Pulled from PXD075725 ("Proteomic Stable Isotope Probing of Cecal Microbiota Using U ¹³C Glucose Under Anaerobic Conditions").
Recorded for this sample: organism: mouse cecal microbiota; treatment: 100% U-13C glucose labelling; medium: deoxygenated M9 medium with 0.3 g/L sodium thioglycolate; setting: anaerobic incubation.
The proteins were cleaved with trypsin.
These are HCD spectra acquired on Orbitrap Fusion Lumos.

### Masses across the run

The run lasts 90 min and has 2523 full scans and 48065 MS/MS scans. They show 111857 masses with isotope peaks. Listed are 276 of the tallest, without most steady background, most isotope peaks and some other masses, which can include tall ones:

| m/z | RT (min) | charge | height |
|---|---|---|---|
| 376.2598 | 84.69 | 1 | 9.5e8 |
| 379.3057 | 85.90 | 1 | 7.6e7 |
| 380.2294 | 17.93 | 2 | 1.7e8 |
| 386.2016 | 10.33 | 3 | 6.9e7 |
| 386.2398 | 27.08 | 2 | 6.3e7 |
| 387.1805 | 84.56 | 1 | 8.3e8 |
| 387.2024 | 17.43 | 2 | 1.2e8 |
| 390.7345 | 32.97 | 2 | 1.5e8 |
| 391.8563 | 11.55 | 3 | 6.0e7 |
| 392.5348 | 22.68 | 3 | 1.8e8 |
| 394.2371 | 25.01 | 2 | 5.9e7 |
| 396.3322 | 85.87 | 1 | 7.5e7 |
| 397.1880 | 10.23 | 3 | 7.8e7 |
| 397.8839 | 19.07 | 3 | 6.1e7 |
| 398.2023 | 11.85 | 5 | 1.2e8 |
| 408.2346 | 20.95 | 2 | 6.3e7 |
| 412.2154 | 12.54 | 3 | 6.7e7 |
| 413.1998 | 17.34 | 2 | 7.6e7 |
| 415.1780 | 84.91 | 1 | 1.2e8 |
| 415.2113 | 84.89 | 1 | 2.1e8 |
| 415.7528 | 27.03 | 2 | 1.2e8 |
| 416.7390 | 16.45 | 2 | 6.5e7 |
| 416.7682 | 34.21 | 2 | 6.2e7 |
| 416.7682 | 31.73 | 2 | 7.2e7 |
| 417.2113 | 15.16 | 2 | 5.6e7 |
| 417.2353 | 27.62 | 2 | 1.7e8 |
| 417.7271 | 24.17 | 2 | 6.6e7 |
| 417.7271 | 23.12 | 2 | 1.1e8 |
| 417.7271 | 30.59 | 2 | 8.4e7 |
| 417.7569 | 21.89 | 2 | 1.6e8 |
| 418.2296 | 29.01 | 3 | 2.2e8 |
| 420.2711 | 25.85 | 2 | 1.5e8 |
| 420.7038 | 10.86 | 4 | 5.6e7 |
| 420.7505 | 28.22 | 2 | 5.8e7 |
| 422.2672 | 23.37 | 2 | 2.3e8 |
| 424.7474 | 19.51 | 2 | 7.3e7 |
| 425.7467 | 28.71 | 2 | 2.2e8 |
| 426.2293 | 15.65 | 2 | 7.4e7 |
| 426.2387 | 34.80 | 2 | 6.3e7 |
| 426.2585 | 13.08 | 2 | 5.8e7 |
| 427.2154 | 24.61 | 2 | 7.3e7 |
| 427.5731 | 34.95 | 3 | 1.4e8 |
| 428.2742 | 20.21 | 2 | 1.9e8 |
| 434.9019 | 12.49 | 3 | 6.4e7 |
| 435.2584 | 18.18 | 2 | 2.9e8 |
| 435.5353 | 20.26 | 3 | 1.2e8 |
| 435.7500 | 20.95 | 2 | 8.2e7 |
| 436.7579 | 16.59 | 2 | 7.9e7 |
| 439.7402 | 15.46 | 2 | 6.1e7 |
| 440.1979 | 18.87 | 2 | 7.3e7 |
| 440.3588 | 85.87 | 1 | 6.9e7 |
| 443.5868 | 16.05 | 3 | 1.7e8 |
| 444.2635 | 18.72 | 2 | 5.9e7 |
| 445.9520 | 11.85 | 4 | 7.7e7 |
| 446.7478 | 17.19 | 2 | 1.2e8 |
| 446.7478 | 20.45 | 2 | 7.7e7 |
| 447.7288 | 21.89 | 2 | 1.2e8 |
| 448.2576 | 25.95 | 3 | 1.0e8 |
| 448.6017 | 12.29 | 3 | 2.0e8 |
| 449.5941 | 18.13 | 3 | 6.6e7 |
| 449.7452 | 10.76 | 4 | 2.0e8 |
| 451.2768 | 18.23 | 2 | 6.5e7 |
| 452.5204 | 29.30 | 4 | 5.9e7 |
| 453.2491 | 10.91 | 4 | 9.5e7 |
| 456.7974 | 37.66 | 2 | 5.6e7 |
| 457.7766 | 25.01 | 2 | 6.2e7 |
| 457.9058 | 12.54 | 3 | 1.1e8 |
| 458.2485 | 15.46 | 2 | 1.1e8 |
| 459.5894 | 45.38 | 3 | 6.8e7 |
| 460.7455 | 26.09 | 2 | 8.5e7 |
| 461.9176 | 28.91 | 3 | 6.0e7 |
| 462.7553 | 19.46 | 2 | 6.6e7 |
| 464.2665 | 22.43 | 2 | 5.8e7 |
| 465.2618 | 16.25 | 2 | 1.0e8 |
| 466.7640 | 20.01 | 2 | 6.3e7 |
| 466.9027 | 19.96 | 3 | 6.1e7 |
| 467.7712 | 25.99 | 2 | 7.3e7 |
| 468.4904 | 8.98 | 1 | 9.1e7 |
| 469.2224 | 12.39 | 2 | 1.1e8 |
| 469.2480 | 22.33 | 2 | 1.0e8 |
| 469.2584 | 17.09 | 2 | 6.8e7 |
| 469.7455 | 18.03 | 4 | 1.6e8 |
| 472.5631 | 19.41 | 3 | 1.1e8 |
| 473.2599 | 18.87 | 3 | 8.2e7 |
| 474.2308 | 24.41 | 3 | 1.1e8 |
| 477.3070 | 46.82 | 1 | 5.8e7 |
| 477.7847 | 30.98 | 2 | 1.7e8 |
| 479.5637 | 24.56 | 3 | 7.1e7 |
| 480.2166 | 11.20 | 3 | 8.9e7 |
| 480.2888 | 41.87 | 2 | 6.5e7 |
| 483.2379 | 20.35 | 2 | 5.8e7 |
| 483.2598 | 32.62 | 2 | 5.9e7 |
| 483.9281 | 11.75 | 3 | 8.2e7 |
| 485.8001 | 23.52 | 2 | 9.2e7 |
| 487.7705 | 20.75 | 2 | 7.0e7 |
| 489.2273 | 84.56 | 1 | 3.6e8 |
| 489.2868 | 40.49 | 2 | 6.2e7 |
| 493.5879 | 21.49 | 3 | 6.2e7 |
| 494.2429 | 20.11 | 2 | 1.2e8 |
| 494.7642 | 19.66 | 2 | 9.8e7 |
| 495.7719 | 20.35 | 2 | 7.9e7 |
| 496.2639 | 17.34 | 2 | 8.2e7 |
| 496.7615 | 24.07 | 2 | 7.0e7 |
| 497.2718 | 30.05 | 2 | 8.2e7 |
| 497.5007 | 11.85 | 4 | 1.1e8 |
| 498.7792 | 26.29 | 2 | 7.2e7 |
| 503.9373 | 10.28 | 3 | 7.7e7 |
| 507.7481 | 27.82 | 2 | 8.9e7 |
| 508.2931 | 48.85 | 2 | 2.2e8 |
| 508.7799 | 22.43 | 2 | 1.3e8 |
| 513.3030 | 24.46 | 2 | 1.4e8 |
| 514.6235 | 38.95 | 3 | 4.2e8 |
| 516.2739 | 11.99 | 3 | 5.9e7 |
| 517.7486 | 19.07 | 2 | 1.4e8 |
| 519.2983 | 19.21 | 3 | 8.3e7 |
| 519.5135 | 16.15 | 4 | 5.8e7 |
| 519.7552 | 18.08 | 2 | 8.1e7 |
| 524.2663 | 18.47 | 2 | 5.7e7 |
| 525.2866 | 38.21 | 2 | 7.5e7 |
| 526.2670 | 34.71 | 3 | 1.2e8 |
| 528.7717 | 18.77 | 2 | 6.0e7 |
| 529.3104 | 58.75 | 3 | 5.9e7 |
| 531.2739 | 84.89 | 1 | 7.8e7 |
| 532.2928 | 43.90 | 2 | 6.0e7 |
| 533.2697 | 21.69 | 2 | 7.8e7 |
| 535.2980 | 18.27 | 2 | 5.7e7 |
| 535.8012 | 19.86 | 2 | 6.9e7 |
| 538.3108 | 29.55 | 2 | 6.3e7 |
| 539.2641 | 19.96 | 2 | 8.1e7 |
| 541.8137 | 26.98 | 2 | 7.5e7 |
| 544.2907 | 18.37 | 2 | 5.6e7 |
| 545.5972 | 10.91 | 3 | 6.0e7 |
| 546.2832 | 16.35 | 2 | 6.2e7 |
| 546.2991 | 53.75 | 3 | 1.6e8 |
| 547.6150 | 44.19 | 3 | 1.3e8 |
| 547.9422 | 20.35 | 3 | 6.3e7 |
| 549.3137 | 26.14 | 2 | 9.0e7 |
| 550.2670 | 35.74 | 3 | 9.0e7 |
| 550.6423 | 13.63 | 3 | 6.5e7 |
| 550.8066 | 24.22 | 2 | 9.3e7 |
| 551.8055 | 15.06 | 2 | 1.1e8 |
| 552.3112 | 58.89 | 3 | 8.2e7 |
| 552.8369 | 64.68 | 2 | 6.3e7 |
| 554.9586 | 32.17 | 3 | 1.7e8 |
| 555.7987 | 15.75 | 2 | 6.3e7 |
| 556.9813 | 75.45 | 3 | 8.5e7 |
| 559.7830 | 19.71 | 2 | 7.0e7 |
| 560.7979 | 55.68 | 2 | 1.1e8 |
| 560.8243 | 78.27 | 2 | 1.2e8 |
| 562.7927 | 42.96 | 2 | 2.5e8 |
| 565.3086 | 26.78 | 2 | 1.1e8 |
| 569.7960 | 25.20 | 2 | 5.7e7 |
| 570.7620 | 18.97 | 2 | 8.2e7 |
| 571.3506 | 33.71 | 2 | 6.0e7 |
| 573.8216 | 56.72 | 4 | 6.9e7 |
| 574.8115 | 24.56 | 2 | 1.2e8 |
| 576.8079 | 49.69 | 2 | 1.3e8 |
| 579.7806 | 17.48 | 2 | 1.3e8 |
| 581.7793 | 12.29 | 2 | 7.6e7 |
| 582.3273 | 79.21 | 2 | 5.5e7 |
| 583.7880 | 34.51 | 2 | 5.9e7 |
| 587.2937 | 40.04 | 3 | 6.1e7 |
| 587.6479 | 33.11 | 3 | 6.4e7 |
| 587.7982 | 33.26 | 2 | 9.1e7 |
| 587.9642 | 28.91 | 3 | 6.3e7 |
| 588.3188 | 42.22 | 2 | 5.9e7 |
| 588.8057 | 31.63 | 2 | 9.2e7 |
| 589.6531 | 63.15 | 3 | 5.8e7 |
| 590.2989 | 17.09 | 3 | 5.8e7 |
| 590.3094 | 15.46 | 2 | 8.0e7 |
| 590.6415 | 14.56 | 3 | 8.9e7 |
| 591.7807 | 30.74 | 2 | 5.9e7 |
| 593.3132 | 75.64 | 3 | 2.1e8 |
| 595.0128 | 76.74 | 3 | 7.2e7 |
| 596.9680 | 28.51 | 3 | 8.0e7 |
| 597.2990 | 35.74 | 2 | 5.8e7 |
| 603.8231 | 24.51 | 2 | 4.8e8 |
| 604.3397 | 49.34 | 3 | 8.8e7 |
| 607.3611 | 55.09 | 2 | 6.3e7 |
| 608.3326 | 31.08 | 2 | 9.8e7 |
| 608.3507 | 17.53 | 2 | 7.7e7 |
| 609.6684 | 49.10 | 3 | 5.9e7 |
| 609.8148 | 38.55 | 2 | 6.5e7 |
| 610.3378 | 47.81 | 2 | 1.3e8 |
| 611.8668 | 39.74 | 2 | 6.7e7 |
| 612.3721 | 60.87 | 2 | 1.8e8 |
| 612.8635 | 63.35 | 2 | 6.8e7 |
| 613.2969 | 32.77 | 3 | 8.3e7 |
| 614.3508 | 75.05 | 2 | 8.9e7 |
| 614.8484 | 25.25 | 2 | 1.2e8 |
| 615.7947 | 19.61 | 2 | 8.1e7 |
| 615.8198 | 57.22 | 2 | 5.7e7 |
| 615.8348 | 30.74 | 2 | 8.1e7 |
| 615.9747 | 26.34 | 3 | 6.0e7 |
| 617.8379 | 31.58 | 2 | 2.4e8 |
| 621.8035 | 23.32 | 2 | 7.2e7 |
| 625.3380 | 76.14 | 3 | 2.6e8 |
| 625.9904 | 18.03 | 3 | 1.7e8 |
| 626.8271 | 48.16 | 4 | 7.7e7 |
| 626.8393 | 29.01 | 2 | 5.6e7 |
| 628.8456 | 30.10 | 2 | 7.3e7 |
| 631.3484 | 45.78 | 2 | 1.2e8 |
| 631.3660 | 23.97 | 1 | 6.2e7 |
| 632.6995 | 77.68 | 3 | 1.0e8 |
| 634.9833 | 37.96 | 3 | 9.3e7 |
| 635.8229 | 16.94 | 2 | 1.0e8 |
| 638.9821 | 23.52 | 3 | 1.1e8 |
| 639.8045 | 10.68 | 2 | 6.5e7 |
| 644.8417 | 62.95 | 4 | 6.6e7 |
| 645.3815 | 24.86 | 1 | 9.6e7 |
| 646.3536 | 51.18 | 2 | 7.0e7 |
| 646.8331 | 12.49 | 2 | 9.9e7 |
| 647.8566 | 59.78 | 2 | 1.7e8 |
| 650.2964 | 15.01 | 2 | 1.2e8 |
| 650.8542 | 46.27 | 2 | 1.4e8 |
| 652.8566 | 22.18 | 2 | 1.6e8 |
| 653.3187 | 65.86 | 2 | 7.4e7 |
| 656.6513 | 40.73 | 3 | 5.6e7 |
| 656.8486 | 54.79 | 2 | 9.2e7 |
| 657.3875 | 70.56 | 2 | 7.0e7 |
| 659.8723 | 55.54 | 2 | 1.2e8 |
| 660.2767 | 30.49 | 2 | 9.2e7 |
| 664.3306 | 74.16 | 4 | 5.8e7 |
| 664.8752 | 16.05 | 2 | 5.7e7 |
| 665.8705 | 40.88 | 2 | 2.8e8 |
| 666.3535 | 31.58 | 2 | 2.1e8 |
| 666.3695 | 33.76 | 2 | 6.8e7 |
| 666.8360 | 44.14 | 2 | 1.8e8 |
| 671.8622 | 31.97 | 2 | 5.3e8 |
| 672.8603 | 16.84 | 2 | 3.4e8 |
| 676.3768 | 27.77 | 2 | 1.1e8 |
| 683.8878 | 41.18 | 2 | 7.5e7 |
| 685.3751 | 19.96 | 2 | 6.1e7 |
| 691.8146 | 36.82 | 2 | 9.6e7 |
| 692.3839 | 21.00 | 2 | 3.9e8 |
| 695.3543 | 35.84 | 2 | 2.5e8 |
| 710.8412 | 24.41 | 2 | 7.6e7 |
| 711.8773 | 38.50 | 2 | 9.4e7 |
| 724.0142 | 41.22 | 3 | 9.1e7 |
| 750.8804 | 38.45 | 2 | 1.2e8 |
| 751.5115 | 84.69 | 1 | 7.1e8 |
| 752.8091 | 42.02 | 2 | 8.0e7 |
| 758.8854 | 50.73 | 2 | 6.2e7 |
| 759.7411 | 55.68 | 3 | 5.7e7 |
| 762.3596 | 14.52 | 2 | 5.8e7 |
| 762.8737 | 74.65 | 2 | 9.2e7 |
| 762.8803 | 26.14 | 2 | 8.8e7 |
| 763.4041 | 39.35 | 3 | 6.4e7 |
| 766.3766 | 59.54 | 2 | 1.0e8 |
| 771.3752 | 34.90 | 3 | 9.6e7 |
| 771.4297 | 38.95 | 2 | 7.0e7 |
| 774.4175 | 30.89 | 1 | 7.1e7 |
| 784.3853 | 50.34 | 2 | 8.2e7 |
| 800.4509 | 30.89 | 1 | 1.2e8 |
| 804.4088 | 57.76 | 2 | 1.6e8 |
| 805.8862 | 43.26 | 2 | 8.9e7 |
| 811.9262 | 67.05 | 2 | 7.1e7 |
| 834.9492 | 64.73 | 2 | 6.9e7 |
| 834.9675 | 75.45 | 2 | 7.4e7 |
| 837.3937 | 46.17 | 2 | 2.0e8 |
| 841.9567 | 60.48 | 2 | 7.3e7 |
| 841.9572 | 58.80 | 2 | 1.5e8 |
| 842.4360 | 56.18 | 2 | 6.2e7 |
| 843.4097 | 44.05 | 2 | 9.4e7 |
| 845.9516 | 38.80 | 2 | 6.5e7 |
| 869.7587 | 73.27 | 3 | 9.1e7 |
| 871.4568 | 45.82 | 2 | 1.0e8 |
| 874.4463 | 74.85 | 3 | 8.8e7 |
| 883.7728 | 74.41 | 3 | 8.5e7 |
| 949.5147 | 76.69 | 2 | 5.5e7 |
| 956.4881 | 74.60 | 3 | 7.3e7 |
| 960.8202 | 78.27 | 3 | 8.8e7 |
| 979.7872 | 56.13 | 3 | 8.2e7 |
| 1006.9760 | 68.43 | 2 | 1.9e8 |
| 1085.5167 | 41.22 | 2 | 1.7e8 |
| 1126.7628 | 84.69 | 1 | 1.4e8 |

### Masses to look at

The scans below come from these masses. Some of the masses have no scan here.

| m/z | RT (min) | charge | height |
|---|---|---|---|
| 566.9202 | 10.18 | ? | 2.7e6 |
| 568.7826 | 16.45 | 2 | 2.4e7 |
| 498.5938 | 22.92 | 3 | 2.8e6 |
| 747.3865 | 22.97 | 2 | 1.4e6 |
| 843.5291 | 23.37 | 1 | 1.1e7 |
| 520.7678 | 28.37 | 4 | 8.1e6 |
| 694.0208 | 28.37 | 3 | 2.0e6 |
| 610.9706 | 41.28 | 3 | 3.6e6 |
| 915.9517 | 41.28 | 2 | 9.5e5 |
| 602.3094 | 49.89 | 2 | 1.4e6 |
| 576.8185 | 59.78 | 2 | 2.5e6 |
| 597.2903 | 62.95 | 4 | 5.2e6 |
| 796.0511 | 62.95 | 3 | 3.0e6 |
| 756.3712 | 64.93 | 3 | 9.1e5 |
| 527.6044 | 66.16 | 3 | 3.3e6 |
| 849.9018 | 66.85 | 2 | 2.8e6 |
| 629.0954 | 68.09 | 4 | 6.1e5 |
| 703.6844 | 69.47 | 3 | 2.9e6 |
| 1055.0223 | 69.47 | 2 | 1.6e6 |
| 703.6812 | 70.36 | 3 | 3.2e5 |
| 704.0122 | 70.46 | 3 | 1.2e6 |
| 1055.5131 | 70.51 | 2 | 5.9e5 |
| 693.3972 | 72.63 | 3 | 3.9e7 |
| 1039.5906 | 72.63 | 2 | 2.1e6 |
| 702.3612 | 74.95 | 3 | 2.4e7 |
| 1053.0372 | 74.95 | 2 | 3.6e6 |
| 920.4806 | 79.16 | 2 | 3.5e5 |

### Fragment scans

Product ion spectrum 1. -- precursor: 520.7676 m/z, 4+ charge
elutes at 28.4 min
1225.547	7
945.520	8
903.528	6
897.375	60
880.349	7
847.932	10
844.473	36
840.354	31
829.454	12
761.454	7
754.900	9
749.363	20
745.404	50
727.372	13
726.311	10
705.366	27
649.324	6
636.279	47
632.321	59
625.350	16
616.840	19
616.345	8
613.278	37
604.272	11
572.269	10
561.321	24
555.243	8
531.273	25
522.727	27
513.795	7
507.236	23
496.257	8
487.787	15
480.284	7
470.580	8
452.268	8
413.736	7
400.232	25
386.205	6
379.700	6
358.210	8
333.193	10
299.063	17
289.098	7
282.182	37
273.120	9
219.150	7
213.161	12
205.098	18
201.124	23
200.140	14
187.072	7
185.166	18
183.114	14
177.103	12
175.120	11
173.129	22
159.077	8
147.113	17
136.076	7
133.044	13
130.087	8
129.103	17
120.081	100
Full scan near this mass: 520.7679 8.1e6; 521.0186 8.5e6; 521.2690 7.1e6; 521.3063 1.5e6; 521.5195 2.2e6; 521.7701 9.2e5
Peak assignments: 120.081 is immonium F | 705.366 is y13 2+ | 561.321 is y11 2+ | 616.840 is y12-NH3 2+ | 129.103 is y1-H2O | 147.113 is y1 | 625.350 is y12 2+ | 487.787 is y10 2+ | 133.044 is immonium C(cam) | 572.269 is b6 | 847.932 is y16 2+ | 754.900 is y14 2+ | 273.120 is b3 | 616.345 is y12-H2O 2+ | 470.580 is y13 3+ | 555.243 is b6-NH3 | 159.077 is b2 | 130.087 is y1-NH3 | 452.268 is y9 2+ | 358.210 is a4 | 761.454 is y7 | 903.528 is y9 | 386.205 is b4
Candidates:
#1 ASNIGEVC[+57.0215]QFAAAGKDVSKK, 99%

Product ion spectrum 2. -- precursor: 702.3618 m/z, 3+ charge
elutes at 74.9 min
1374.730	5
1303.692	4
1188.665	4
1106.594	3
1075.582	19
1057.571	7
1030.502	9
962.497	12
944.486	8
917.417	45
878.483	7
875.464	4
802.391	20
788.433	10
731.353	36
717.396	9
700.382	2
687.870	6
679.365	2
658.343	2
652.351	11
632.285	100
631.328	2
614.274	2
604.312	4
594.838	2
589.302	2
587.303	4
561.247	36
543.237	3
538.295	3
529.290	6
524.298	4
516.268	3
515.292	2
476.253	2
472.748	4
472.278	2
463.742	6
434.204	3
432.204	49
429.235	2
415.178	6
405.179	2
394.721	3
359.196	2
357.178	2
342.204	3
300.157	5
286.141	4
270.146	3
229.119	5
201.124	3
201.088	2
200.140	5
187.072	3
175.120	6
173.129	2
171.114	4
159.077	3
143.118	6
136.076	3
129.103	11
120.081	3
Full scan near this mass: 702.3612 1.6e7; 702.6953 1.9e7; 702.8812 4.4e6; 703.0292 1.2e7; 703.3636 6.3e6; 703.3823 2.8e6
Peak assignments: 632.285 is y5 | 432.204 is y3 | 917.417 is y8 | 731.353 is y6 | 561.247 is y4 | 802.391 is y7 | 1075.582 is b10 | 962.497 is b9 | 652.351 is b12 2+ | 788.433 is b7 | 717.396 is b6 | 1030.502 is y9 | 944.486 is b9-H2O | 1057.571 is b10-H2O | 687.870 is b13 2+ | 175.120 is y1 | 415.178 is y3-NH3 | 529.290 is b10-H2O 2+ | 143.118 is internal AV-CO | 229.119 is internal ID | 1374.730 is b13 | 300.157 is internal IDA | 200.140 is b2 | 875.464 is b8 | 472.748 is b9-H2O 2+ | 604.312 is b5 | 171.114 is internal AV | 1188.665 is b11 | 1303.692 is b12 | 286.141 is internal DAV | 394.721 is b7 2+ | 120.081 is immonium F | 342.204 is internal LID | 543.237 is y4-H2O | 201.124 is internal SL | 187.072 is internal DA | 538.295 is b10 2+ | 159.077 is internal AS | 429.235 is b8-H2O 2+ | 173.129 is internal SL-CO | 476.253 is b4 | 594.838 is b11 2+ | 357.178 is y6-H2O 2+ | 405.179 is internal FEQ | 201.088 is internal AE | 359.196 is internal LASS | 614.274 is y5-H2O
Candidates:
#1 AKFEQLASSLIDAVAEPC[+57.0215]R, 99%

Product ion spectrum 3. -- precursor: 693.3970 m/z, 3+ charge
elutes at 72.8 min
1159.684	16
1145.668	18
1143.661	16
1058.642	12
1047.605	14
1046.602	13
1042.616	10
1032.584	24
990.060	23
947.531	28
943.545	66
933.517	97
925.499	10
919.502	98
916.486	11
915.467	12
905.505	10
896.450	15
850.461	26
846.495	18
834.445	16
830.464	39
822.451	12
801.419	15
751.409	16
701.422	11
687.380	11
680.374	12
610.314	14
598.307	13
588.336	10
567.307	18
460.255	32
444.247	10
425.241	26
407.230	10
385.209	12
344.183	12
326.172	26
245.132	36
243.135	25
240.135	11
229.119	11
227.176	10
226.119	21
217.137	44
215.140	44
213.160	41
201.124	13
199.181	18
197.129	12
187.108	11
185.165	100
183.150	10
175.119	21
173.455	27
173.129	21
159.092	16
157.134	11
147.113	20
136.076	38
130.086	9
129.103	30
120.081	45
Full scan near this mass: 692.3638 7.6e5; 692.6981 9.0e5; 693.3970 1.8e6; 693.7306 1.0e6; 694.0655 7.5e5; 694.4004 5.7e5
Peak assignments: 185.165 is a2 | 919.502 is y8 | 933.517 is b9 | 215.140 is internal IT | 213.160 is b2 | 136.076 is immonium Y | 460.255 is y8 2+ | 1032.584 is y9 | 990.060 is y18 2+ | 175.119 is y1 | 1145.668 is y10 | 199.181 is internal II-CO | 751.409 is y6 | 1159.684 is b11 | 1047.605 is b10 M+1 | 201.124 is internal DL-CO | 1046.602 is b10 | 822.451 is y7 | 197.129 is internal IT-H2O | 680.374 is y5 | 385.209 is b4 | 916.486 is b9-NH3 | 240.135 is internal PAA | 229.119 is internal DL | 227.176 is internal II
Candidates:
#1 VLGDLAINHIIPAAITYQR, 99%

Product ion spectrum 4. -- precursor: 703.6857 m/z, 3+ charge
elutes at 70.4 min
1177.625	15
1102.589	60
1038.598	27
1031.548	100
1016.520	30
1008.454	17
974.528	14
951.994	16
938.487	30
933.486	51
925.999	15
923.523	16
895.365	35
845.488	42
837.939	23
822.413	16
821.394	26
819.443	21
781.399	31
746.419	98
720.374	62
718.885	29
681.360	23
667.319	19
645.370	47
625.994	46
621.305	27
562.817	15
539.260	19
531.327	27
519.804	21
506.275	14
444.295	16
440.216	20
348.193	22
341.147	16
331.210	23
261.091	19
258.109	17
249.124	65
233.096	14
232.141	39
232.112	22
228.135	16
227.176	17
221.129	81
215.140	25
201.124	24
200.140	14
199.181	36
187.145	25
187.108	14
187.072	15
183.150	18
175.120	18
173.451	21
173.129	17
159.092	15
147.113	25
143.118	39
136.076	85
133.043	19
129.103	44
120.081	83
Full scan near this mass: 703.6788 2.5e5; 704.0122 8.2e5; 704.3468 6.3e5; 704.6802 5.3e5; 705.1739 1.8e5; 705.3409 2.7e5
Peak assignments: 1031.548 is y10 | 746.419 is y7 | 120.081 is immonium F | 221.129 is a2 | 249.124 is b2 | 1102.589 is y11 | 645.370 is y6 | 845.488 is y8 | 232.141 is y2 | 531.327 is y5 | 331.210 is y3 | 348.193 is b3 | 133.043 is immonium C(cam) | 175.120 is y1 | 258.109 is internal AGE | 444.295 is y4 | 974.528 is y9
Candidates:
#1 TFVSNGC[+57.0215]QIAGEVTNSIVGR, 99%

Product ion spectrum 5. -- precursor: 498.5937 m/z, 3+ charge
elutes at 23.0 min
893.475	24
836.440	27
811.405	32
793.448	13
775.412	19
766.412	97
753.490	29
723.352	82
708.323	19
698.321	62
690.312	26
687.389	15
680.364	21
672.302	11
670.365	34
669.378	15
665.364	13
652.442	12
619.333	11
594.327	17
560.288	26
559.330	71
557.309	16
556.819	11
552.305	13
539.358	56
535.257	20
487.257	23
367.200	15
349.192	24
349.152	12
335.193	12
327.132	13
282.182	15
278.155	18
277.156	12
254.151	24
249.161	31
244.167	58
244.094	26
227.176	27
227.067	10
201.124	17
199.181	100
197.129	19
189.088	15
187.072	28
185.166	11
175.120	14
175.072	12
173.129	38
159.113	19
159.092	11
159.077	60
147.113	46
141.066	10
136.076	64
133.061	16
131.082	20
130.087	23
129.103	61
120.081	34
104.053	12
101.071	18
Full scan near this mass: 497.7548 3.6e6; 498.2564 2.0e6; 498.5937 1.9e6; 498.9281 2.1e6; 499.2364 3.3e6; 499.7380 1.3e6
Peak assignments: 559.330 is y5 | 136.076 is immonium Y | 129.103 is y1-H2O | 147.113 is y1 | 670.365 is y6-NH3 | 690.312 is b6-H2O | 349.192 is y3 | 130.087 is y1-NH3 | 708.323 is b6 | 101.071 is immonium Q | 278.155 is y2 | 687.389 is y6 | 104.053 is immonium M
Candidates:
#1 EKAYDTVQPIAMK, 99%

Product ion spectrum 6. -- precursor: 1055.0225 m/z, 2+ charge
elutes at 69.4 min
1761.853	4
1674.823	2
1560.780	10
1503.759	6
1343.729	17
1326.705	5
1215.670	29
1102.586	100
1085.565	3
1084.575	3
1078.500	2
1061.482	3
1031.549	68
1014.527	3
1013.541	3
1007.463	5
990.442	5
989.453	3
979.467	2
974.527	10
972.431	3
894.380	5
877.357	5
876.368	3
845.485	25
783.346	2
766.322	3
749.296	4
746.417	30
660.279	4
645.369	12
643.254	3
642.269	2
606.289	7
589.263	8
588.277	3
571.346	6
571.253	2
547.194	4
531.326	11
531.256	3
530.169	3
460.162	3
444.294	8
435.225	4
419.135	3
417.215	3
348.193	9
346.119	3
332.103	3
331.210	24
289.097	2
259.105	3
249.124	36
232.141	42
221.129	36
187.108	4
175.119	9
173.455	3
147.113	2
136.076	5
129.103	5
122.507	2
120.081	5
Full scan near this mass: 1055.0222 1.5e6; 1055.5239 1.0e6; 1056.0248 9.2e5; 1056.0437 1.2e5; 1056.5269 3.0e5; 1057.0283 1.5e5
Same neutral mass as scan 4, in a different charge state. The peaks in common include that scan's y4, y5, y6, y7, y8, y9, y10 and y11.
Peak assignments: 1102.586 is y11 | 1031.549 is y10 | 232.141 is y2 | 221.129 is a2 | 249.124 is b2 | 746.417 is y7 | 1215.670 is y12 | 845.485 is y8 | 331.210 is y3 | 1343.729 is y13 | 645.369 is y6 | 531.326 is y5 | 1560.780 is y15 | 974.527 is y9 | 348.193 is b3 | 175.119 is y1 | 444.294 is y4 | 589.263 is b6-NH3 | 606.289 is b6 | 1503.759 is y14 | 990.442 is b9-NH3 | 120.081 is immonium F | 894.380 is b8 | 877.357 is b8-NH3 | 1326.705 is y13-NH3 | 1007.463 is b9 | 435.225 is b4 | 1761.853 is y17 | 187.108 is internal VS | 749.296 is b7-NH3 | 259.105 is internal SNG | 1085.565 is y11-NH3 | 1014.527 is y10-NH3 | 417.215 is b4-H2O | 876.368 is b8-H2O | 1061.482 is b10-NH3 | 419.135 is internal SNGC[+57.0215] | 531.256 is b5-H2O | 989.453 is b9-H2O | 332.103 is internal NGC[+57.0215] | 460.162 is internal NGC[+57.0215]Q | 346.119 is internal GC[+57.0215]Q | 1084.575 is y11-H2O | 766.322 is b7 | 588.277 is b6-H2O | 1013.541 is y10-H2O | 1674.823 is y16 | 289.097 is internal C[+57.0215]Q | 979.467 is a9 | 1078.500 is b10
Candidates:
#1 TFVSNGC[+57.0215]QIAGEVTNSIVGR, 99%

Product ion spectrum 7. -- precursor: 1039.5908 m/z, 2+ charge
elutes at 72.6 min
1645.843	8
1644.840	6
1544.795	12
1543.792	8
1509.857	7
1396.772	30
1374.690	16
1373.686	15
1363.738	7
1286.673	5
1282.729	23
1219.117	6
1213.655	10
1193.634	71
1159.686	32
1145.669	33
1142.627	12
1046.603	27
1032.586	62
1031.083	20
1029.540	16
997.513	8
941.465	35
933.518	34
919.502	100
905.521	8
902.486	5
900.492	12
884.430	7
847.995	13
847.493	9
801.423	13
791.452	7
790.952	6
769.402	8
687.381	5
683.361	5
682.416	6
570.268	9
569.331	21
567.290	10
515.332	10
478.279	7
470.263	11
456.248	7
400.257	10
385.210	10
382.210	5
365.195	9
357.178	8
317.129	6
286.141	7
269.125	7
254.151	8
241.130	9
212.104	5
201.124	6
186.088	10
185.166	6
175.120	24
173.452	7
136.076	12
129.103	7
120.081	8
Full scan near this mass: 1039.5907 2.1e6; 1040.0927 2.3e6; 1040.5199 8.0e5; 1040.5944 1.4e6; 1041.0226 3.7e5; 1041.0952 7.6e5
Same neutral mass as scan 3, in a different charge state and at about the same time. Shared peaks include scan 3's b4, b9, b10, b11, y1, y8, y9 and y10.
Peak assignments: 919.502 is y8 | 1032.586 is y9 | 933.518 is b9 | 1145.669 is y10 | 1159.686 is b11 | 1396.772 is y12 | 1046.603 is b10 | 175.120 is y1 | 1282.729 is y11 | 569.331 is b6 | 1031.083 is precursor-NH3 2+ | 847.995 is y15 2+ M+1 | 136.076 is immonium Y | 385.210 is b4 | 567.290 is y4 | 847.493 is y15 2+ | 365.195 is internal INH | 905.521 is a9 | 357.178 is internal GDLA | 286.141 is internal LGD | 791.452 is y14 2+ M+1 | 1509.857 is y13 | 478.279 is internal INHI | 682.416 is b7 | 790.952 is y14 2+ | 185.166 is a2
Candidates:
#1 VLGDLAINHIIPAAITYQR, 99%

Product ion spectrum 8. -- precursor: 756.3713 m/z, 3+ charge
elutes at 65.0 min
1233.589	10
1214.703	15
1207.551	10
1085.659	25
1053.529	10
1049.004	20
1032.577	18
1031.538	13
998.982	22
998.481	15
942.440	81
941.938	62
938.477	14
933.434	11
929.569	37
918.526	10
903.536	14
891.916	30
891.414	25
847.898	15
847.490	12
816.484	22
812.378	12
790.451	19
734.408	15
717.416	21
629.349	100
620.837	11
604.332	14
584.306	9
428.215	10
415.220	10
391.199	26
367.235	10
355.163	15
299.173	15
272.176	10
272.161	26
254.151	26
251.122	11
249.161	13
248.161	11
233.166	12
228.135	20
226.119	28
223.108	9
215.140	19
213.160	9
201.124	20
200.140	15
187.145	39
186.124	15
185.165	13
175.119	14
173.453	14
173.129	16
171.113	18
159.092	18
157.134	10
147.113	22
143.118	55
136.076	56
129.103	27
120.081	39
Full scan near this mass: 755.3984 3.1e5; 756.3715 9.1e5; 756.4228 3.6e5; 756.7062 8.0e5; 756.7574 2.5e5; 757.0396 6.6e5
Peak assignments: 942.440 is y16 2+ M+1 | 941.938 is y16 2+ | 143.118 is a2 | 120.081 is immonium F | 891.916 is y15 2+ M+1 | 129.103 is y1-H2O | 272.161 is b3 | 254.151 is b3-H2O | 891.414 is y15 2+ | 147.113 is y1 | 998.982 is y17 2+ M+1 | 1049.004 is y18 2+ | 171.113 is b2 | 159.092 is immonium W | 998.481 is y17 2+ | 847.898 is y14 2+ | 812.378 is y13 2+ | 248.161 is y2 | 1053.529 is y8 | 367.235 is b4-H2O
Candidates:
#1 GITITSAATTC[+57.0215]HWTLEEFTK, 90%

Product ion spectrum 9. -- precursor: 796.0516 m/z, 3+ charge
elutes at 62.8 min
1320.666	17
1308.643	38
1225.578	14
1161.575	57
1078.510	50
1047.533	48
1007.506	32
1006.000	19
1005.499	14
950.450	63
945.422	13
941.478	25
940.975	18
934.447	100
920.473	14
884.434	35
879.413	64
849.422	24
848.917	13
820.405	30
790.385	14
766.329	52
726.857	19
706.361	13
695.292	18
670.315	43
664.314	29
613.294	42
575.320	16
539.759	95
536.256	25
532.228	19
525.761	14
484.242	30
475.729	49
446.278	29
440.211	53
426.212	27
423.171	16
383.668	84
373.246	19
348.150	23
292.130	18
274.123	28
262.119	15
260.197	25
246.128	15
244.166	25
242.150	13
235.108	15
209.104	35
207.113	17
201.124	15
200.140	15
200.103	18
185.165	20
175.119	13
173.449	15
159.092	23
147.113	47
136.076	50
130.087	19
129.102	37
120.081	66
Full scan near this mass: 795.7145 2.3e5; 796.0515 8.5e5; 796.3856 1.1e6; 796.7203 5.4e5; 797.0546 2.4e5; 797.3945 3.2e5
Peak assignments: 934.447 is y7 | 539.759 is b10 2+ | 383.668 is b7 2+ | 120.081 is immonium F | 879.413 is b8 | 950.450 is b9 | 1161.575 is y9 | 440.211 is b8 2+ | 766.329 is b7 | 136.076 is immonium Y | 1078.510 is b10 | 475.729 is b9 2+ | 1047.533 is y8 | 147.113 is y1 | 670.315 is b12 2+ | 613.294 is b11 2+ | 1308.643 is y10 | 129.102 is y1-H2O | 209.104 is b2 | 820.405 is y6 | 446.278 is y3 | 260.197 is y2 | 159.092 is immonium W | 348.150 is b6 2+ | 726.857 is b13 2+ | 532.228 is b5 | 130.087 is y1-NH3 | 200.103 is internal AQ | 695.292 is b6 | 207.113 is internal YA-CO | 575.320 is y4 | 235.108 is internal YA | 262.119 is internal FN | 1225.578 is b11 | 790.385 is precursor-NH3 3+ | 706.361 is y5
Candidates:
#1 AHEGHYAIAQFNINNMEWIK, 99%

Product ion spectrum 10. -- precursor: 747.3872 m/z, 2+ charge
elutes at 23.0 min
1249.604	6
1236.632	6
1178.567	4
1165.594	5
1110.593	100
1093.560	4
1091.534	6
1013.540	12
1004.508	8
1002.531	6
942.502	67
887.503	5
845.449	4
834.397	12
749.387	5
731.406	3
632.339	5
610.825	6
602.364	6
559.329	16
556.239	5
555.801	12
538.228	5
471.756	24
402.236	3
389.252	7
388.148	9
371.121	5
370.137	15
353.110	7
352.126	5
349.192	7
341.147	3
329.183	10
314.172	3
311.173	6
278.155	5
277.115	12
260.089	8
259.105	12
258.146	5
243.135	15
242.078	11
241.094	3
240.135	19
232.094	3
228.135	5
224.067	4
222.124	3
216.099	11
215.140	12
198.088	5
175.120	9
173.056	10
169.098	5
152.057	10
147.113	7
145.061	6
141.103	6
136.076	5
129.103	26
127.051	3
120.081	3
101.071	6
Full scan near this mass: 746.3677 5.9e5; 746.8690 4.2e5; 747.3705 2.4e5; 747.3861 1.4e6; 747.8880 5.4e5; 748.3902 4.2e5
Same neutral mass as scan 5, in a different charge state and at about the same time. The peaks in common include that scan's y1, y2, y3 and y5.
Peak assignments: 129.103 is y1-H2O | 240.135 is b2-H2O | 559.329 is y5 | 329.183 is b3 | 349.192 is y3 | 147.113 is y1 | 1002.531 is y9 | 101.071 is immonium Q | 1236.632 is y11 | 311.173 is b3-H2O | 136.076 is immonium Y | 887.503 is y8 | 1165.594 is y10 | 278.155 is y2 | 258.146 is b2
Candidates:
#1 EKAYDTVQPIAMK, 99%

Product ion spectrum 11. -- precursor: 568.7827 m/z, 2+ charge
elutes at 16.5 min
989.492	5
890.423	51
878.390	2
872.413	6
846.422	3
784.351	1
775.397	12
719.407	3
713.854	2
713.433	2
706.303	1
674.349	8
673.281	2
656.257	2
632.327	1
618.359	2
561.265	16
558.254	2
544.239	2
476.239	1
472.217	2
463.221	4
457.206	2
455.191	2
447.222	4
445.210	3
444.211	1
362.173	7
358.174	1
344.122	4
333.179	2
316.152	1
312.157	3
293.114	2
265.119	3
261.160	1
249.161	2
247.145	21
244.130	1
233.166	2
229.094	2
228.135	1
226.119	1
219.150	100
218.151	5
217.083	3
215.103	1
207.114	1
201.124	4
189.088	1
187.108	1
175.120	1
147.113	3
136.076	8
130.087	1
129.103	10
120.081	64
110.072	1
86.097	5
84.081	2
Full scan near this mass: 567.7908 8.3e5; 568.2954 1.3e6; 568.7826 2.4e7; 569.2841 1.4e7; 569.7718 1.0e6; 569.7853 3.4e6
Peak assignments: 219.150 is a2 | 120.081 is immonium F | 890.423 is y8 | 247.145 is b2 | 561.265 is y5 | 775.397 is y7 | 674.349 is y6 | 362.173 is b3 | 872.413 is y8-H2O | 86.097 is immonium L/I | 218.151 is y2 | 989.492 is y9 | 447.222 is y4 | 201.124 is y2-NH3 | 463.221 is b4 | 344.122 is internal NND | 445.210 is b4-H2O | 217.083 is internal DT | 333.179 is y3 | 84.081 is immonium K-NH3 | 544.239 is y5-NH3 | 229.094 is internal NN | 472.217 is internal NNDK | 457.206 is internal INND | 187.108 is internal VD-CO | 244.130 is internal DK | 189.088 is internal DT-CO | 228.135 is internal IN | 215.103 is internal VD | 358.174 is internal NDK | 316.152 is y3-NH3 | 444.211 is internal DTIN
Candidates:
#1 FVDTINNDKA, 99%

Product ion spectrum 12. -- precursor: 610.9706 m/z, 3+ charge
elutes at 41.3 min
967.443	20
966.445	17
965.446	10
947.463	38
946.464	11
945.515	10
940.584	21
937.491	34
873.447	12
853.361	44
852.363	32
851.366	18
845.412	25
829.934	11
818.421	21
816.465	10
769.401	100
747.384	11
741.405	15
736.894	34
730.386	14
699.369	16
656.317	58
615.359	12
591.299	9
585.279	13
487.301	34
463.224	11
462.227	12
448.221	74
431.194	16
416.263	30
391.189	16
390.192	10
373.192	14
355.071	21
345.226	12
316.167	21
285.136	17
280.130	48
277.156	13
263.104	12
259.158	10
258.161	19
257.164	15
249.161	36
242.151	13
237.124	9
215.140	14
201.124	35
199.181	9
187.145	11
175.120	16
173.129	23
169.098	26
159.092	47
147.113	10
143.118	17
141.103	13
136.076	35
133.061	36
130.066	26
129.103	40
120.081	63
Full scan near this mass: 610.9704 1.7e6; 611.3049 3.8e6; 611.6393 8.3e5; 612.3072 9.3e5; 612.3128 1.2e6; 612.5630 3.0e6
Peak assignments: 159.092 is immonium W | 201.124 is a2 | 487.301 is y5 | 416.263 is y4 | 845.412 is y8 | 699.369 is b6 | 175.120 is y1 | 257.164 is y2-NH3 | 730.386 is y7 | 615.359 is y6 | 345.226 is y3 | 946.464 is y9
Candidates:
#1 DIKVQDWTDDQAAAVR, 99%

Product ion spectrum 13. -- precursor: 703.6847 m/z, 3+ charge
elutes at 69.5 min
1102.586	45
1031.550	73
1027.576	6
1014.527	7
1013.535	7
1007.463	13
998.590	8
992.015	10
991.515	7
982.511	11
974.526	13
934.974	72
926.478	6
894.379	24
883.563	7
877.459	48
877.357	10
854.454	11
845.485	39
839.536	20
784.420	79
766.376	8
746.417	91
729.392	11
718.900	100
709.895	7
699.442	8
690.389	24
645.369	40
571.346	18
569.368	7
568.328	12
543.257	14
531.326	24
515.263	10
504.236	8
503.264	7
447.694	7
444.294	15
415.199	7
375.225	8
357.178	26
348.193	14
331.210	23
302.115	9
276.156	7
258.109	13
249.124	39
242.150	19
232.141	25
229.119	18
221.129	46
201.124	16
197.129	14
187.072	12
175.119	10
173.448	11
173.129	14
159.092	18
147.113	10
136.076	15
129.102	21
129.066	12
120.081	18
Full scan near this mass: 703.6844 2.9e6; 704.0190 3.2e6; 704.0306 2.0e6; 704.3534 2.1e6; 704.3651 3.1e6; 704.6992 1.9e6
Same neutral mass as scan 6, in a different charge state and at about the same time. The peaks in common include scan 6's y4, y5, y6, y7, y8, y9, y10 and y11.
Peak assignments: 746.417 is y7 | 1031.550 is y10 | 221.129 is a2 | 1102.586 is y11 | 645.369 is y6 | 249.124 is b2 | 845.485 is y8 | 232.141 is y2 | 894.379 is b8 | 531.326 is y5 | 331.210 is y3 | 229.119 is internal EV | 120.081 is immonium F | 201.124 is internal VT | 444.294 is y4 | 173.129 is internal VT-CO | 348.193 is b3 | 974.526 is y9 | 1007.463 is b9 | 258.109 is internal AGE | 187.072 is internal GE | 729.392 is y7-NH3 | 175.119 is y1 | 877.357 is b8-NH3 | 1014.527 is y10-NH3 | 1013.535 is y10-H2O
Candidates:
#1 TFVSNGC[+57.0215]QIAGEVTNSIVGR, 99%
Probable co-eluting peptide: GALDWMGPFHDAIKPVVEK, charge 3, m/z 704.03; its peaks: 129.066 is b2 | 147.113 is y1 | 242.150 is b3 | 276.156 is y2 | 357.178 is b4 | 375.225 is y3 | 543.257 is b5 | 571.346 is y5 | 699.442 is y6 | 883.563 is y8 | 998.590 is y9

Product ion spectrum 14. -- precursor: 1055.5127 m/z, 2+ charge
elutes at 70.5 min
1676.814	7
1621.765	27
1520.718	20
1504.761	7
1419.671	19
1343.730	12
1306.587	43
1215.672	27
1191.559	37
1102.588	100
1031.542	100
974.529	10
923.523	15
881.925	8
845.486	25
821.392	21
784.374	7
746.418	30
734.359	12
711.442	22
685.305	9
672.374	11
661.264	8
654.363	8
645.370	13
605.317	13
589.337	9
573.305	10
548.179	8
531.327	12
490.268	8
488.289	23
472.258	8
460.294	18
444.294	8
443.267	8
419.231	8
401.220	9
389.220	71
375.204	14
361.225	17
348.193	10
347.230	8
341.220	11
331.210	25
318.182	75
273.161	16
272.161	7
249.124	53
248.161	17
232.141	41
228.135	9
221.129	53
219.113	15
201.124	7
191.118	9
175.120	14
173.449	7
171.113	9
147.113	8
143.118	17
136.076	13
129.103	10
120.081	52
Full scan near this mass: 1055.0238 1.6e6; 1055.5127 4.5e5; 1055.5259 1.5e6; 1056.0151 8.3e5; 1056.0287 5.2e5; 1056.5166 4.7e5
Against scan 4, the neutral mass is about 0.98 Da heavier. Recurring here: that scan's y4, y5, y6, y7, y8, y9, y10 and y11.
Peak assignments: 1102.588 is y11 | 1031.542 is y10 | 221.129 is a2 | 249.124 is b2 | 120.081 is immonium F | 232.141 is y2 | 746.418 is y7 | 1215.672 is y12 | 331.210 is y3 | 845.486 is y8 | 175.120 is y1 | 645.370 is y6 | 531.327 is y5 | 1343.730 is y13 | 672.374 is y13 2+ | 348.193 is b3 | 974.529 is y9 | 881.925 is y17 2+ | 444.294 is y4 | 201.124 is internal VT
Candidates:
#1 TFVSN[+0.9840]GC[+57.0215]QIAGEVTNSIVGR, 98%

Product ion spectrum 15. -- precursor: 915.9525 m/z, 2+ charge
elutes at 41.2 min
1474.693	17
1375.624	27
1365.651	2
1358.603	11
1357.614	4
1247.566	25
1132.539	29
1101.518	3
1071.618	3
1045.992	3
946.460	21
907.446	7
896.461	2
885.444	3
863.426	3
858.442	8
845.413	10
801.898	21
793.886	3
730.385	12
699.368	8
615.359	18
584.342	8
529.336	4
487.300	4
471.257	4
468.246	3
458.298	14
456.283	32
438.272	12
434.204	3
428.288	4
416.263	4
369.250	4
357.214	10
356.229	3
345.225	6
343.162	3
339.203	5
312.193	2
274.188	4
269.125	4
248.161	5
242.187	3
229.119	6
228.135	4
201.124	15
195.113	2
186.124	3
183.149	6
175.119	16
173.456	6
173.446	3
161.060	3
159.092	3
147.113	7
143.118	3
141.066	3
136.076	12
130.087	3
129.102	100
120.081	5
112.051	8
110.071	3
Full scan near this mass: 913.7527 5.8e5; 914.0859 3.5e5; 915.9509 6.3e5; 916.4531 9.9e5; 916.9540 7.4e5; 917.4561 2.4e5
Same neutral mass as scan 12, in a different charge state and at about the same time. Recurring here: that scan's y1, y3, y4, y5, y6, y7, y8 and y9.
Peak assignments: 456.283 is b4 | 1132.539 is y10 | 1375.624 is y12 | 1247.566 is y11 | 946.460 is y9 | 801.898 is y14 2+ | 615.359 is y6 | 1474.693 is y13 | 175.119 is y1 | 201.124 is a2 | 438.272 is b4-H2O | 730.385 is y7 | 1358.603 is y12-NH3 | 357.214 is b3 | 845.413 is y8 | 858.442 is y15 2+ | 584.342 is b5 | 699.368 is b6 | 907.446 is precursor-NH3 2+ | 229.119 is b2 | 345.225 is y3 | 339.203 is b3-H2O | 228.135 is internal VQ | 471.257 is internal KVQD | 487.300 is y5 | 274.188 is y2 | 416.263 is y4 | 1357.614 is y12-H2O | 428.288 is a4 | 242.187 is internal IK | 1101.518 is b9 | 885.444 is b7 | 159.092 is immonium W | 356.229 is internal KVQ | 343.162 is internal VQD
Candidates:
#1 DIKVQDWTDDQAAAVR, 99%

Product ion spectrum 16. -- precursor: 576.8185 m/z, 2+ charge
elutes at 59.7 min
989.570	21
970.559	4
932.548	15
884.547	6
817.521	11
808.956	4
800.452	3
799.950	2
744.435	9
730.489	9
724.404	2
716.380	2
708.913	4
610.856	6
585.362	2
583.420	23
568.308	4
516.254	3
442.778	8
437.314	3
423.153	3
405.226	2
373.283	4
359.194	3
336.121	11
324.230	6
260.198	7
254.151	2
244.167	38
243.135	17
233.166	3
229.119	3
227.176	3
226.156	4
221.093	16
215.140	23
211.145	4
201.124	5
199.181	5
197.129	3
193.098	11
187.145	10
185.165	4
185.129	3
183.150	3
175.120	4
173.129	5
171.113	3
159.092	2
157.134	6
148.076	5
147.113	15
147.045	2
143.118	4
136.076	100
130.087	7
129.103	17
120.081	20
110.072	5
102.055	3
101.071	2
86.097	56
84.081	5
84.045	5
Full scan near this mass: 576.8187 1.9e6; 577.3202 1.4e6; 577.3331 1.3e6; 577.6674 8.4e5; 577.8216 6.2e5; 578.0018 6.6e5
Peak assignments: 136.076 is immonium Y | 86.097 is immonium L/I | 583.420 is y5 | 989.570 is y9 | 120.081 is immonium F | 129.103 is y1-H2O | 221.093 is b2 | 147.113 is y1 | 932.548 is y8 | 193.098 is a2 | 817.521 is y7 | 336.121 is b3 | 730.489 is y6 | 260.198 is y2 | 130.087 is y1-NH3 | 324.230 is internal PLL | 199.181 is internal LL-CO | 84.081 is immonium K-NH3 | 373.283 is y3 | 211.145 is internal PL | 568.308 is precursor-NH3 2+ | 437.314 is internal PLLI | 423.153 is b4 | 227.176 is internal LL | 183.150 is internal PL-CO
Candidates:
#1 YGDSFPLLIK, 99%

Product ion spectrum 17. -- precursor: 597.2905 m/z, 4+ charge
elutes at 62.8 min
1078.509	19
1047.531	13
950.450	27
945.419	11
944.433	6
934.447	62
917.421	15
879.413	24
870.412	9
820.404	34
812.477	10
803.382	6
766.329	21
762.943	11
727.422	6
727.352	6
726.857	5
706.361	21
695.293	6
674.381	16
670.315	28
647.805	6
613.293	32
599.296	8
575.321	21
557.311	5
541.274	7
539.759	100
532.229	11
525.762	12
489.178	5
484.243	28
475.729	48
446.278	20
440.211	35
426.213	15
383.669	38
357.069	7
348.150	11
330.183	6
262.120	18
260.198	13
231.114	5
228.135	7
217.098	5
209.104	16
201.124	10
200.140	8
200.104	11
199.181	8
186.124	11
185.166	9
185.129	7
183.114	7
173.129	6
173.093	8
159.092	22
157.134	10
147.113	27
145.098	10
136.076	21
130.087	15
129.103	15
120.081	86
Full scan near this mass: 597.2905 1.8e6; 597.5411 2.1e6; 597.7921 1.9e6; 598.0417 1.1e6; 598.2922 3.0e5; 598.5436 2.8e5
The same neutral mass as scan 9, at another charge and at about the same time. Shared peaks include scan 9's y1, y2, y3, y4, y5, y6, y7 and y8.
Peak assignments: 539.759 is b10 2+ | 120.081 is immonium F | 934.447 is y7 | 475.729 is b9 2+ | 383.669 is b7 2+ | 440.211 is b8 2+ | 820.404 is y6 | 613.293 is b11 2+ | 670.315 is b12 2+ | 950.450 is b9 | 147.113 is y1 | 879.413 is b8 | 159.092 is immonium W | 766.329 is b7 | 136.076 is immonium Y | 575.321 is y4 | 706.361 is y5 | 446.278 is y3 | 1078.509 is b10 | 262.120 is internal FN | 209.104 is b2 | 130.087 is y1-NH3 | 129.103 is y1-H2O | 917.421 is y7-NH3 | 1047.531 is y8 | 260.198 is y2 | 532.229 is b5 | 348.150 is b6 2+ | 200.104 is internal AQ | 157.134 is internal AI-CO | 200.140 is internal NI-CO | 228.135 is internal NI | 185.129 is internal AI | 695.293 is b6 | 727.352 is b13 2+ M+1 | 803.382 is y6-NH3 | 557.311 is y4-H2O | 489.178 is internal NNME | 726.857 is b13 2+
Candidates:
#1 AHEGHYAIAQFNINNMEWIK, 99%

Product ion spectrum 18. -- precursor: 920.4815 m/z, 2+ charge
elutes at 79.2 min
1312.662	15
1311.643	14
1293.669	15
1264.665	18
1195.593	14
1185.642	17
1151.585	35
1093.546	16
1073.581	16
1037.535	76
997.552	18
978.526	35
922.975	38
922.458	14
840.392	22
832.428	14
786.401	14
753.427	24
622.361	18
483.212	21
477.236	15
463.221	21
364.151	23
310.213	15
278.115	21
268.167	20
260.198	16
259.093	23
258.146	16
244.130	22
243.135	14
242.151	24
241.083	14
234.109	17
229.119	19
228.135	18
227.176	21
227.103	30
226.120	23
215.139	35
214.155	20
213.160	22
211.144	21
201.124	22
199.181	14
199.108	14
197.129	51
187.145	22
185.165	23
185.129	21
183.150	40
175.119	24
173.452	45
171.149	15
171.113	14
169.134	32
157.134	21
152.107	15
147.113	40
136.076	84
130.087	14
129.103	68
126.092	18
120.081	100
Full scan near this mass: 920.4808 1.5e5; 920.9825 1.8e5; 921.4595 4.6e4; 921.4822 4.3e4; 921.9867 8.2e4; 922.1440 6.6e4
Peak assignments: 120.081 is immonium F | 1037.535 is y9 | 129.103 is y1-H2O | 197.129 is b2-H2O | 147.113 is y1 | 1151.585 is y10 | 215.139 is b2 | 364.151 is internal TFD | 187.145 is a2 | 463.221 is internal TFDV | 1264.665 is y11 | 260.198 is y2 | 477.236 is b4 | 786.401 is b7-NH3 | 130.087 is y1-NH3
Candidates:
#1 ITFDVLNPFTVDSMLK, 90%

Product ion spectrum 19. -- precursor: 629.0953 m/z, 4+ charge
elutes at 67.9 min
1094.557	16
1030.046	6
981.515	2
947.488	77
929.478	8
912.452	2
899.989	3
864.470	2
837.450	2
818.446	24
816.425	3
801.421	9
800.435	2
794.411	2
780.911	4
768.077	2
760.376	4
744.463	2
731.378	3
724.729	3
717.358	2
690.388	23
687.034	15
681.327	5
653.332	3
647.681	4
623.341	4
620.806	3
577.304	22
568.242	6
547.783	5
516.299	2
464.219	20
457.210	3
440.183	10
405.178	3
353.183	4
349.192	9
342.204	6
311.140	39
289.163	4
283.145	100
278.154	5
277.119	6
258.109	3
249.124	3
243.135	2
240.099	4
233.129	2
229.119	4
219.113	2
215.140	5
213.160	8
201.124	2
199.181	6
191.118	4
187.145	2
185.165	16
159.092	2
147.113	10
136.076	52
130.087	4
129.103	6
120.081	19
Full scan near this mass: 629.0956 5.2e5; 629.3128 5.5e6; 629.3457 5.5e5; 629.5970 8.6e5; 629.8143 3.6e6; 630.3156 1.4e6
Peak assignments: 136.076 is immonium Y | 185.165 is a2 | 687.034 is y19 3+ | 213.160 is b2 | 342.204 is b3 | 1030.046 is y19 2+ | 289.163 is y2 | 899.989 is y17 2+ | 724.729 is y20 3+ | 816.425 is y7 | 864.470 is y16 2+ | 981.515 is y18 2+ | 717.358 is y6
Candidates:
#1 IVELPYAGELKAGEKVVEIADNR, 90%

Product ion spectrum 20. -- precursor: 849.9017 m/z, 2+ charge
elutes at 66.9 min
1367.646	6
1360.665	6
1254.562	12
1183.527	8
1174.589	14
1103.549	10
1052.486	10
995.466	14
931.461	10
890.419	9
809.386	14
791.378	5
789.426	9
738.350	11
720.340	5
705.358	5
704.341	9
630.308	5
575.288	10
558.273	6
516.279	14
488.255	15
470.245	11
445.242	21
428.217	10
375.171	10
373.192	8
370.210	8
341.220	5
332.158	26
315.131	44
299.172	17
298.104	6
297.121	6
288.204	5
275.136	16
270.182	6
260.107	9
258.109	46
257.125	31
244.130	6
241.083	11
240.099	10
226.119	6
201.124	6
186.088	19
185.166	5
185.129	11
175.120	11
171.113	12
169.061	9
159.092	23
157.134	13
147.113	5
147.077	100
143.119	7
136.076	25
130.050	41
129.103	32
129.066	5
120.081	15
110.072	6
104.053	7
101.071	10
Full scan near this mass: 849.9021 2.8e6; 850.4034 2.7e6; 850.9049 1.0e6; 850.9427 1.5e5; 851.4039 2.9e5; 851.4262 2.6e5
Peak assignments: 147.077 is y1 | 258.109 is y2-NH3 | 315.131 is y3-NH3 | 130.050 is y1-NH3 | 257.125 is y2-H2O | 332.158 is y3 | 136.076 is immonium Y | 159.092 is immonium W | 445.242 is y4 | 186.088 is internal GQ | 299.172 is internal LGQ | 275.136 is y2 | 488.255 is b4 | 809.386 is b7 | 516.279 is y5 | 995.466 is b8 | 157.134 is internal AL-CO | 171.113 is internal LG | 1254.562 is b11 | 470.245 is b4-H2O | 738.350 is b6 | 185.129 is internal AL | 428.217 is y4-NH3 | 1052.486 is b9 | 575.288 is b5 | 101.071 is immonium Q | 375.171 is b3 | 890.419 is y8 | 704.341 is y7 | 260.107 is internal GMA | 370.210 is internal ALGQ | 1183.527 is b10 | 373.192 is internal GMAL | 143.119 is internal LG-CO | 104.053 is immonium M | 244.130 is internal DK | 1367.646 is b12 | 201.124 is internal LS | 129.066 is y1-H2O | 791.378 is b7-H2O | 720.340 is b6-H2O
Candidates:
#1 MDKLSYAWGMALGQQ, 99%

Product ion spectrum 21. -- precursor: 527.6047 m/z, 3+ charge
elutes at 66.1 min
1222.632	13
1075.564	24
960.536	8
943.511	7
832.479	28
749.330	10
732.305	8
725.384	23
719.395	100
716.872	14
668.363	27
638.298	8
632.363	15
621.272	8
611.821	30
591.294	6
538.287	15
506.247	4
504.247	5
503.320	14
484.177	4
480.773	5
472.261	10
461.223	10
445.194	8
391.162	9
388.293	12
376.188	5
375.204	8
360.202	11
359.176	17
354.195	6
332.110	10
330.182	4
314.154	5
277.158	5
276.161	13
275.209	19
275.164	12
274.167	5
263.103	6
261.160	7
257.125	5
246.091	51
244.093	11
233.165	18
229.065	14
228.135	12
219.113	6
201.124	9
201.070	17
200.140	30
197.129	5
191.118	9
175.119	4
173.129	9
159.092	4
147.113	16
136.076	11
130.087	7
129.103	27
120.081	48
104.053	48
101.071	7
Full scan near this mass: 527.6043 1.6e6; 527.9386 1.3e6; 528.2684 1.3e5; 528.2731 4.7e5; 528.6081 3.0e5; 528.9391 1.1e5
Peak assignments: 719.395 is y6 | 246.091 is b2 | 104.053 is immonium M | 120.081 is immonium F | 611.821 is y10 2+ | 200.140 is internal NL-CO | 832.479 is y7 | 129.103 is y1-H2O | 668.363 is y11 2+ | 1075.564 is y9 | 725.384 is y12 2+ | 275.209 is y2 | 233.165 is internal LF-CO | 359.176 is b3 | 147.113 is y1 | 632.363 is y5 | 538.287 is y9 2+ | 716.872 is y12-NH3 2+ | 503.320 is y4 | 229.065 is b2-NH3 | 1222.632 is y10 | 228.135 is internal NL | 388.293 is y3 | 244.093 is internal DQ | 360.202 is y6 2+ | 749.330 is b6 | 472.261 is y8-NH3 2+ | 332.110 is internal SED | 201.124 is internal IS | 391.162 is internal FDQ | 173.129 is internal IS-CO | 621.272 is b5 | 960.536 is y8 | 732.305 is b6-NH3 | 445.194 is internal ISED | 375.204 is internal NLF | 943.511 is y8-NH3 | 130.087 is y1-NH3 | 261.160 is internal LF | 101.071 is immonium Q | 263.103 is internal FD | 376.188 is internal LFD | 504.247 is internal LFDQ | 480.773 is y8 2+ | 506.247 is b4
Candidates:
#1 MNLFDQISEDIKK, 99%

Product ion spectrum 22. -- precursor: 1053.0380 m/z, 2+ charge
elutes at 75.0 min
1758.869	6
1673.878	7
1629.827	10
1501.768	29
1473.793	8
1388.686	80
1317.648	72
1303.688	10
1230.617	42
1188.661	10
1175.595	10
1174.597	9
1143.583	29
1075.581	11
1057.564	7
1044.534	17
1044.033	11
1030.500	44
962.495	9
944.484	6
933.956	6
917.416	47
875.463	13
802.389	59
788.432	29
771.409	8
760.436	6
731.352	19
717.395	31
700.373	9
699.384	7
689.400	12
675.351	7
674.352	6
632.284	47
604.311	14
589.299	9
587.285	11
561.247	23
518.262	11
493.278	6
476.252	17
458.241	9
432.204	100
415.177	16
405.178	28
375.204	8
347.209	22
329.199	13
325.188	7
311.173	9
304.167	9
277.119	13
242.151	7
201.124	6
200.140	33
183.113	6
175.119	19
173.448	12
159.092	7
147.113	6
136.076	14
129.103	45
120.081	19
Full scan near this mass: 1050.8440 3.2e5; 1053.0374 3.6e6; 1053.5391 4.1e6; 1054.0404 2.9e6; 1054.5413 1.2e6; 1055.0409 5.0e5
Same neutral mass as scan 2, in a different charge state and at about the same time. Recurring here: that scan's y1, y3, y4, y5, y6, y7, y8 and y9.
Peak assignments: 432.204 is y3 | 1388.686 is y13 | 1317.648 is y12 | 802.389 is y7 | 632.284 is y5 | 917.416 is y8 | 1030.500 is y9 | 1230.617 is y11 | 200.140 is b2 | 717.395 is b6 | 1501.768 is y14 | 788.432 is b7 | 1143.583 is y10 | 405.178 is internal FEQ | 561.247 is y4 | 347.209 is b3 | 175.119 is y1 | 731.352 is y6 | 120.081 is immonium F | 1044.534 is precursor-NH3 2+ | 476.252 is b4 | 415.177 is y3-NH3 | 604.311 is b5 | 277.119 is internal FE | 875.463 is b8 | 329.199 is b3-H2O | 689.400 is a6 | 1044.033 is precursor-H2O 2+ | 1075.581 is b10 | 587.285 is b5-NH3 | 518.262 is internal FEQL | 1629.827 is y15 | 1188.661 is b11 | 1303.688 is b12 | 700.373 is b6-NH3 | 458.241 is b4-H2O | 962.495 is b9 | 771.409 is b7-NH3 | 1473.793 is b14 | 699.384 is b6-H2O | 1057.564 is b10-H2O | 1673.878 is b16 | 242.151 is internal QL | 183.113 is b2-NH3 | 760.436 is a7 | 944.484 is b9-H2O | 1758.869 is y16 | 201.124 is internal SL
Candidates:
#1 AKFEQLASSLIDAVAEPC[+57.0215]R, 99%

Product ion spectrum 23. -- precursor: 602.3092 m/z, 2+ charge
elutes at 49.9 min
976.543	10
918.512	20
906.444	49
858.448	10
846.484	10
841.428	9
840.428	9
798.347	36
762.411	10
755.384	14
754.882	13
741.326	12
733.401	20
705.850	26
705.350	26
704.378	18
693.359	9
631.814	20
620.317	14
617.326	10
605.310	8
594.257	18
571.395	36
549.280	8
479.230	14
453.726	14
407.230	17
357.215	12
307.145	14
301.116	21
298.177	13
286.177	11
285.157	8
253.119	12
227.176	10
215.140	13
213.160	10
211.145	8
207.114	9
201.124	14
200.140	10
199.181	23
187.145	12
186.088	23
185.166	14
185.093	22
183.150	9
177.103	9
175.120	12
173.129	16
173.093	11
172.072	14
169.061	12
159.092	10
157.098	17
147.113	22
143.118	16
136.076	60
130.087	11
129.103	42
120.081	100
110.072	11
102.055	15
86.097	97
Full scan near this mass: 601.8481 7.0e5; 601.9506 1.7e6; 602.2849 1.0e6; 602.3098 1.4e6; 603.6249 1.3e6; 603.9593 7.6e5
Peak assignments: no ion series assigned
Candidates: unassigned

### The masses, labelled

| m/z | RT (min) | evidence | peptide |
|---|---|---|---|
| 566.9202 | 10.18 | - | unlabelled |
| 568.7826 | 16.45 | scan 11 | FVDTINNDKA |
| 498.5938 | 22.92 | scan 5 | EKAYDTVQPIAMK |
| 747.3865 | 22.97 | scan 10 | EKAYDTVQPIAMK |
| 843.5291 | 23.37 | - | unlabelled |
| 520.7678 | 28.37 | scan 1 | ASNIGEVC[+57.0215]QFAAAGKDVSKK |
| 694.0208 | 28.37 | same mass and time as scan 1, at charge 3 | ASNIGEVC[+57.0215]QFAAAGKDVSKK |
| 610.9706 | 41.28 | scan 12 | DIKVQDWTDDQAAAVR |
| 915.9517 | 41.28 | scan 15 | DIKVQDWTDDQAAAVR |
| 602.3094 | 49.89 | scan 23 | unlabelled |
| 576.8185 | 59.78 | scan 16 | YGDSFPLLIK |
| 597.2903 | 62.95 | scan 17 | AHEGHYAIAQFNINNMEWIK |
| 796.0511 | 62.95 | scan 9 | AHEGHYAIAQFNINNMEWIK |
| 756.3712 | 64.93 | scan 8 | GITITSAATTC[+57.0215]HWTLEEFTK |
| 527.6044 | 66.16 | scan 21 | MNLFDQISEDIKK |
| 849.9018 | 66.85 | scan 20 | MDKLSYAWGMALGQQ |
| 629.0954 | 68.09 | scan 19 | IVELPYAGELKAGEKVVEIADNR |
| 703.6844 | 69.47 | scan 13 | TFVSNGC[+57.0215]QIAGEVTNSIVGR |
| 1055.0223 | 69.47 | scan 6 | TFVSNGC[+57.0215]QIAGEVTNSIVGR |
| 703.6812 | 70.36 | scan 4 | TFVSNGC[+57.0215]QIAGEVTNSIVGR |
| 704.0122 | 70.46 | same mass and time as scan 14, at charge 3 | TFVSN[+0.9840]GC[+57.0215]QIAGEVTNSIVGR |
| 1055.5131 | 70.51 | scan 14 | TFVSN[+0.9840]GC[+57.0215]QIAGEVTNSIVGR |
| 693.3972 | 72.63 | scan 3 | VLGDLAINHIIPAAITYQR |
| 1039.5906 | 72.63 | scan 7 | VLGDLAINHIIPAAITYQR |
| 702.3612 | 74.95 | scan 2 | AKFEQLASSLIDAVAEPC[+57.0215]R |
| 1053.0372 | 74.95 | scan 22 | AKFEQLASSLIDAVAEPC[+57.0215]R |
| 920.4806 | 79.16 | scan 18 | ITFDVLNPFTVDSMLK |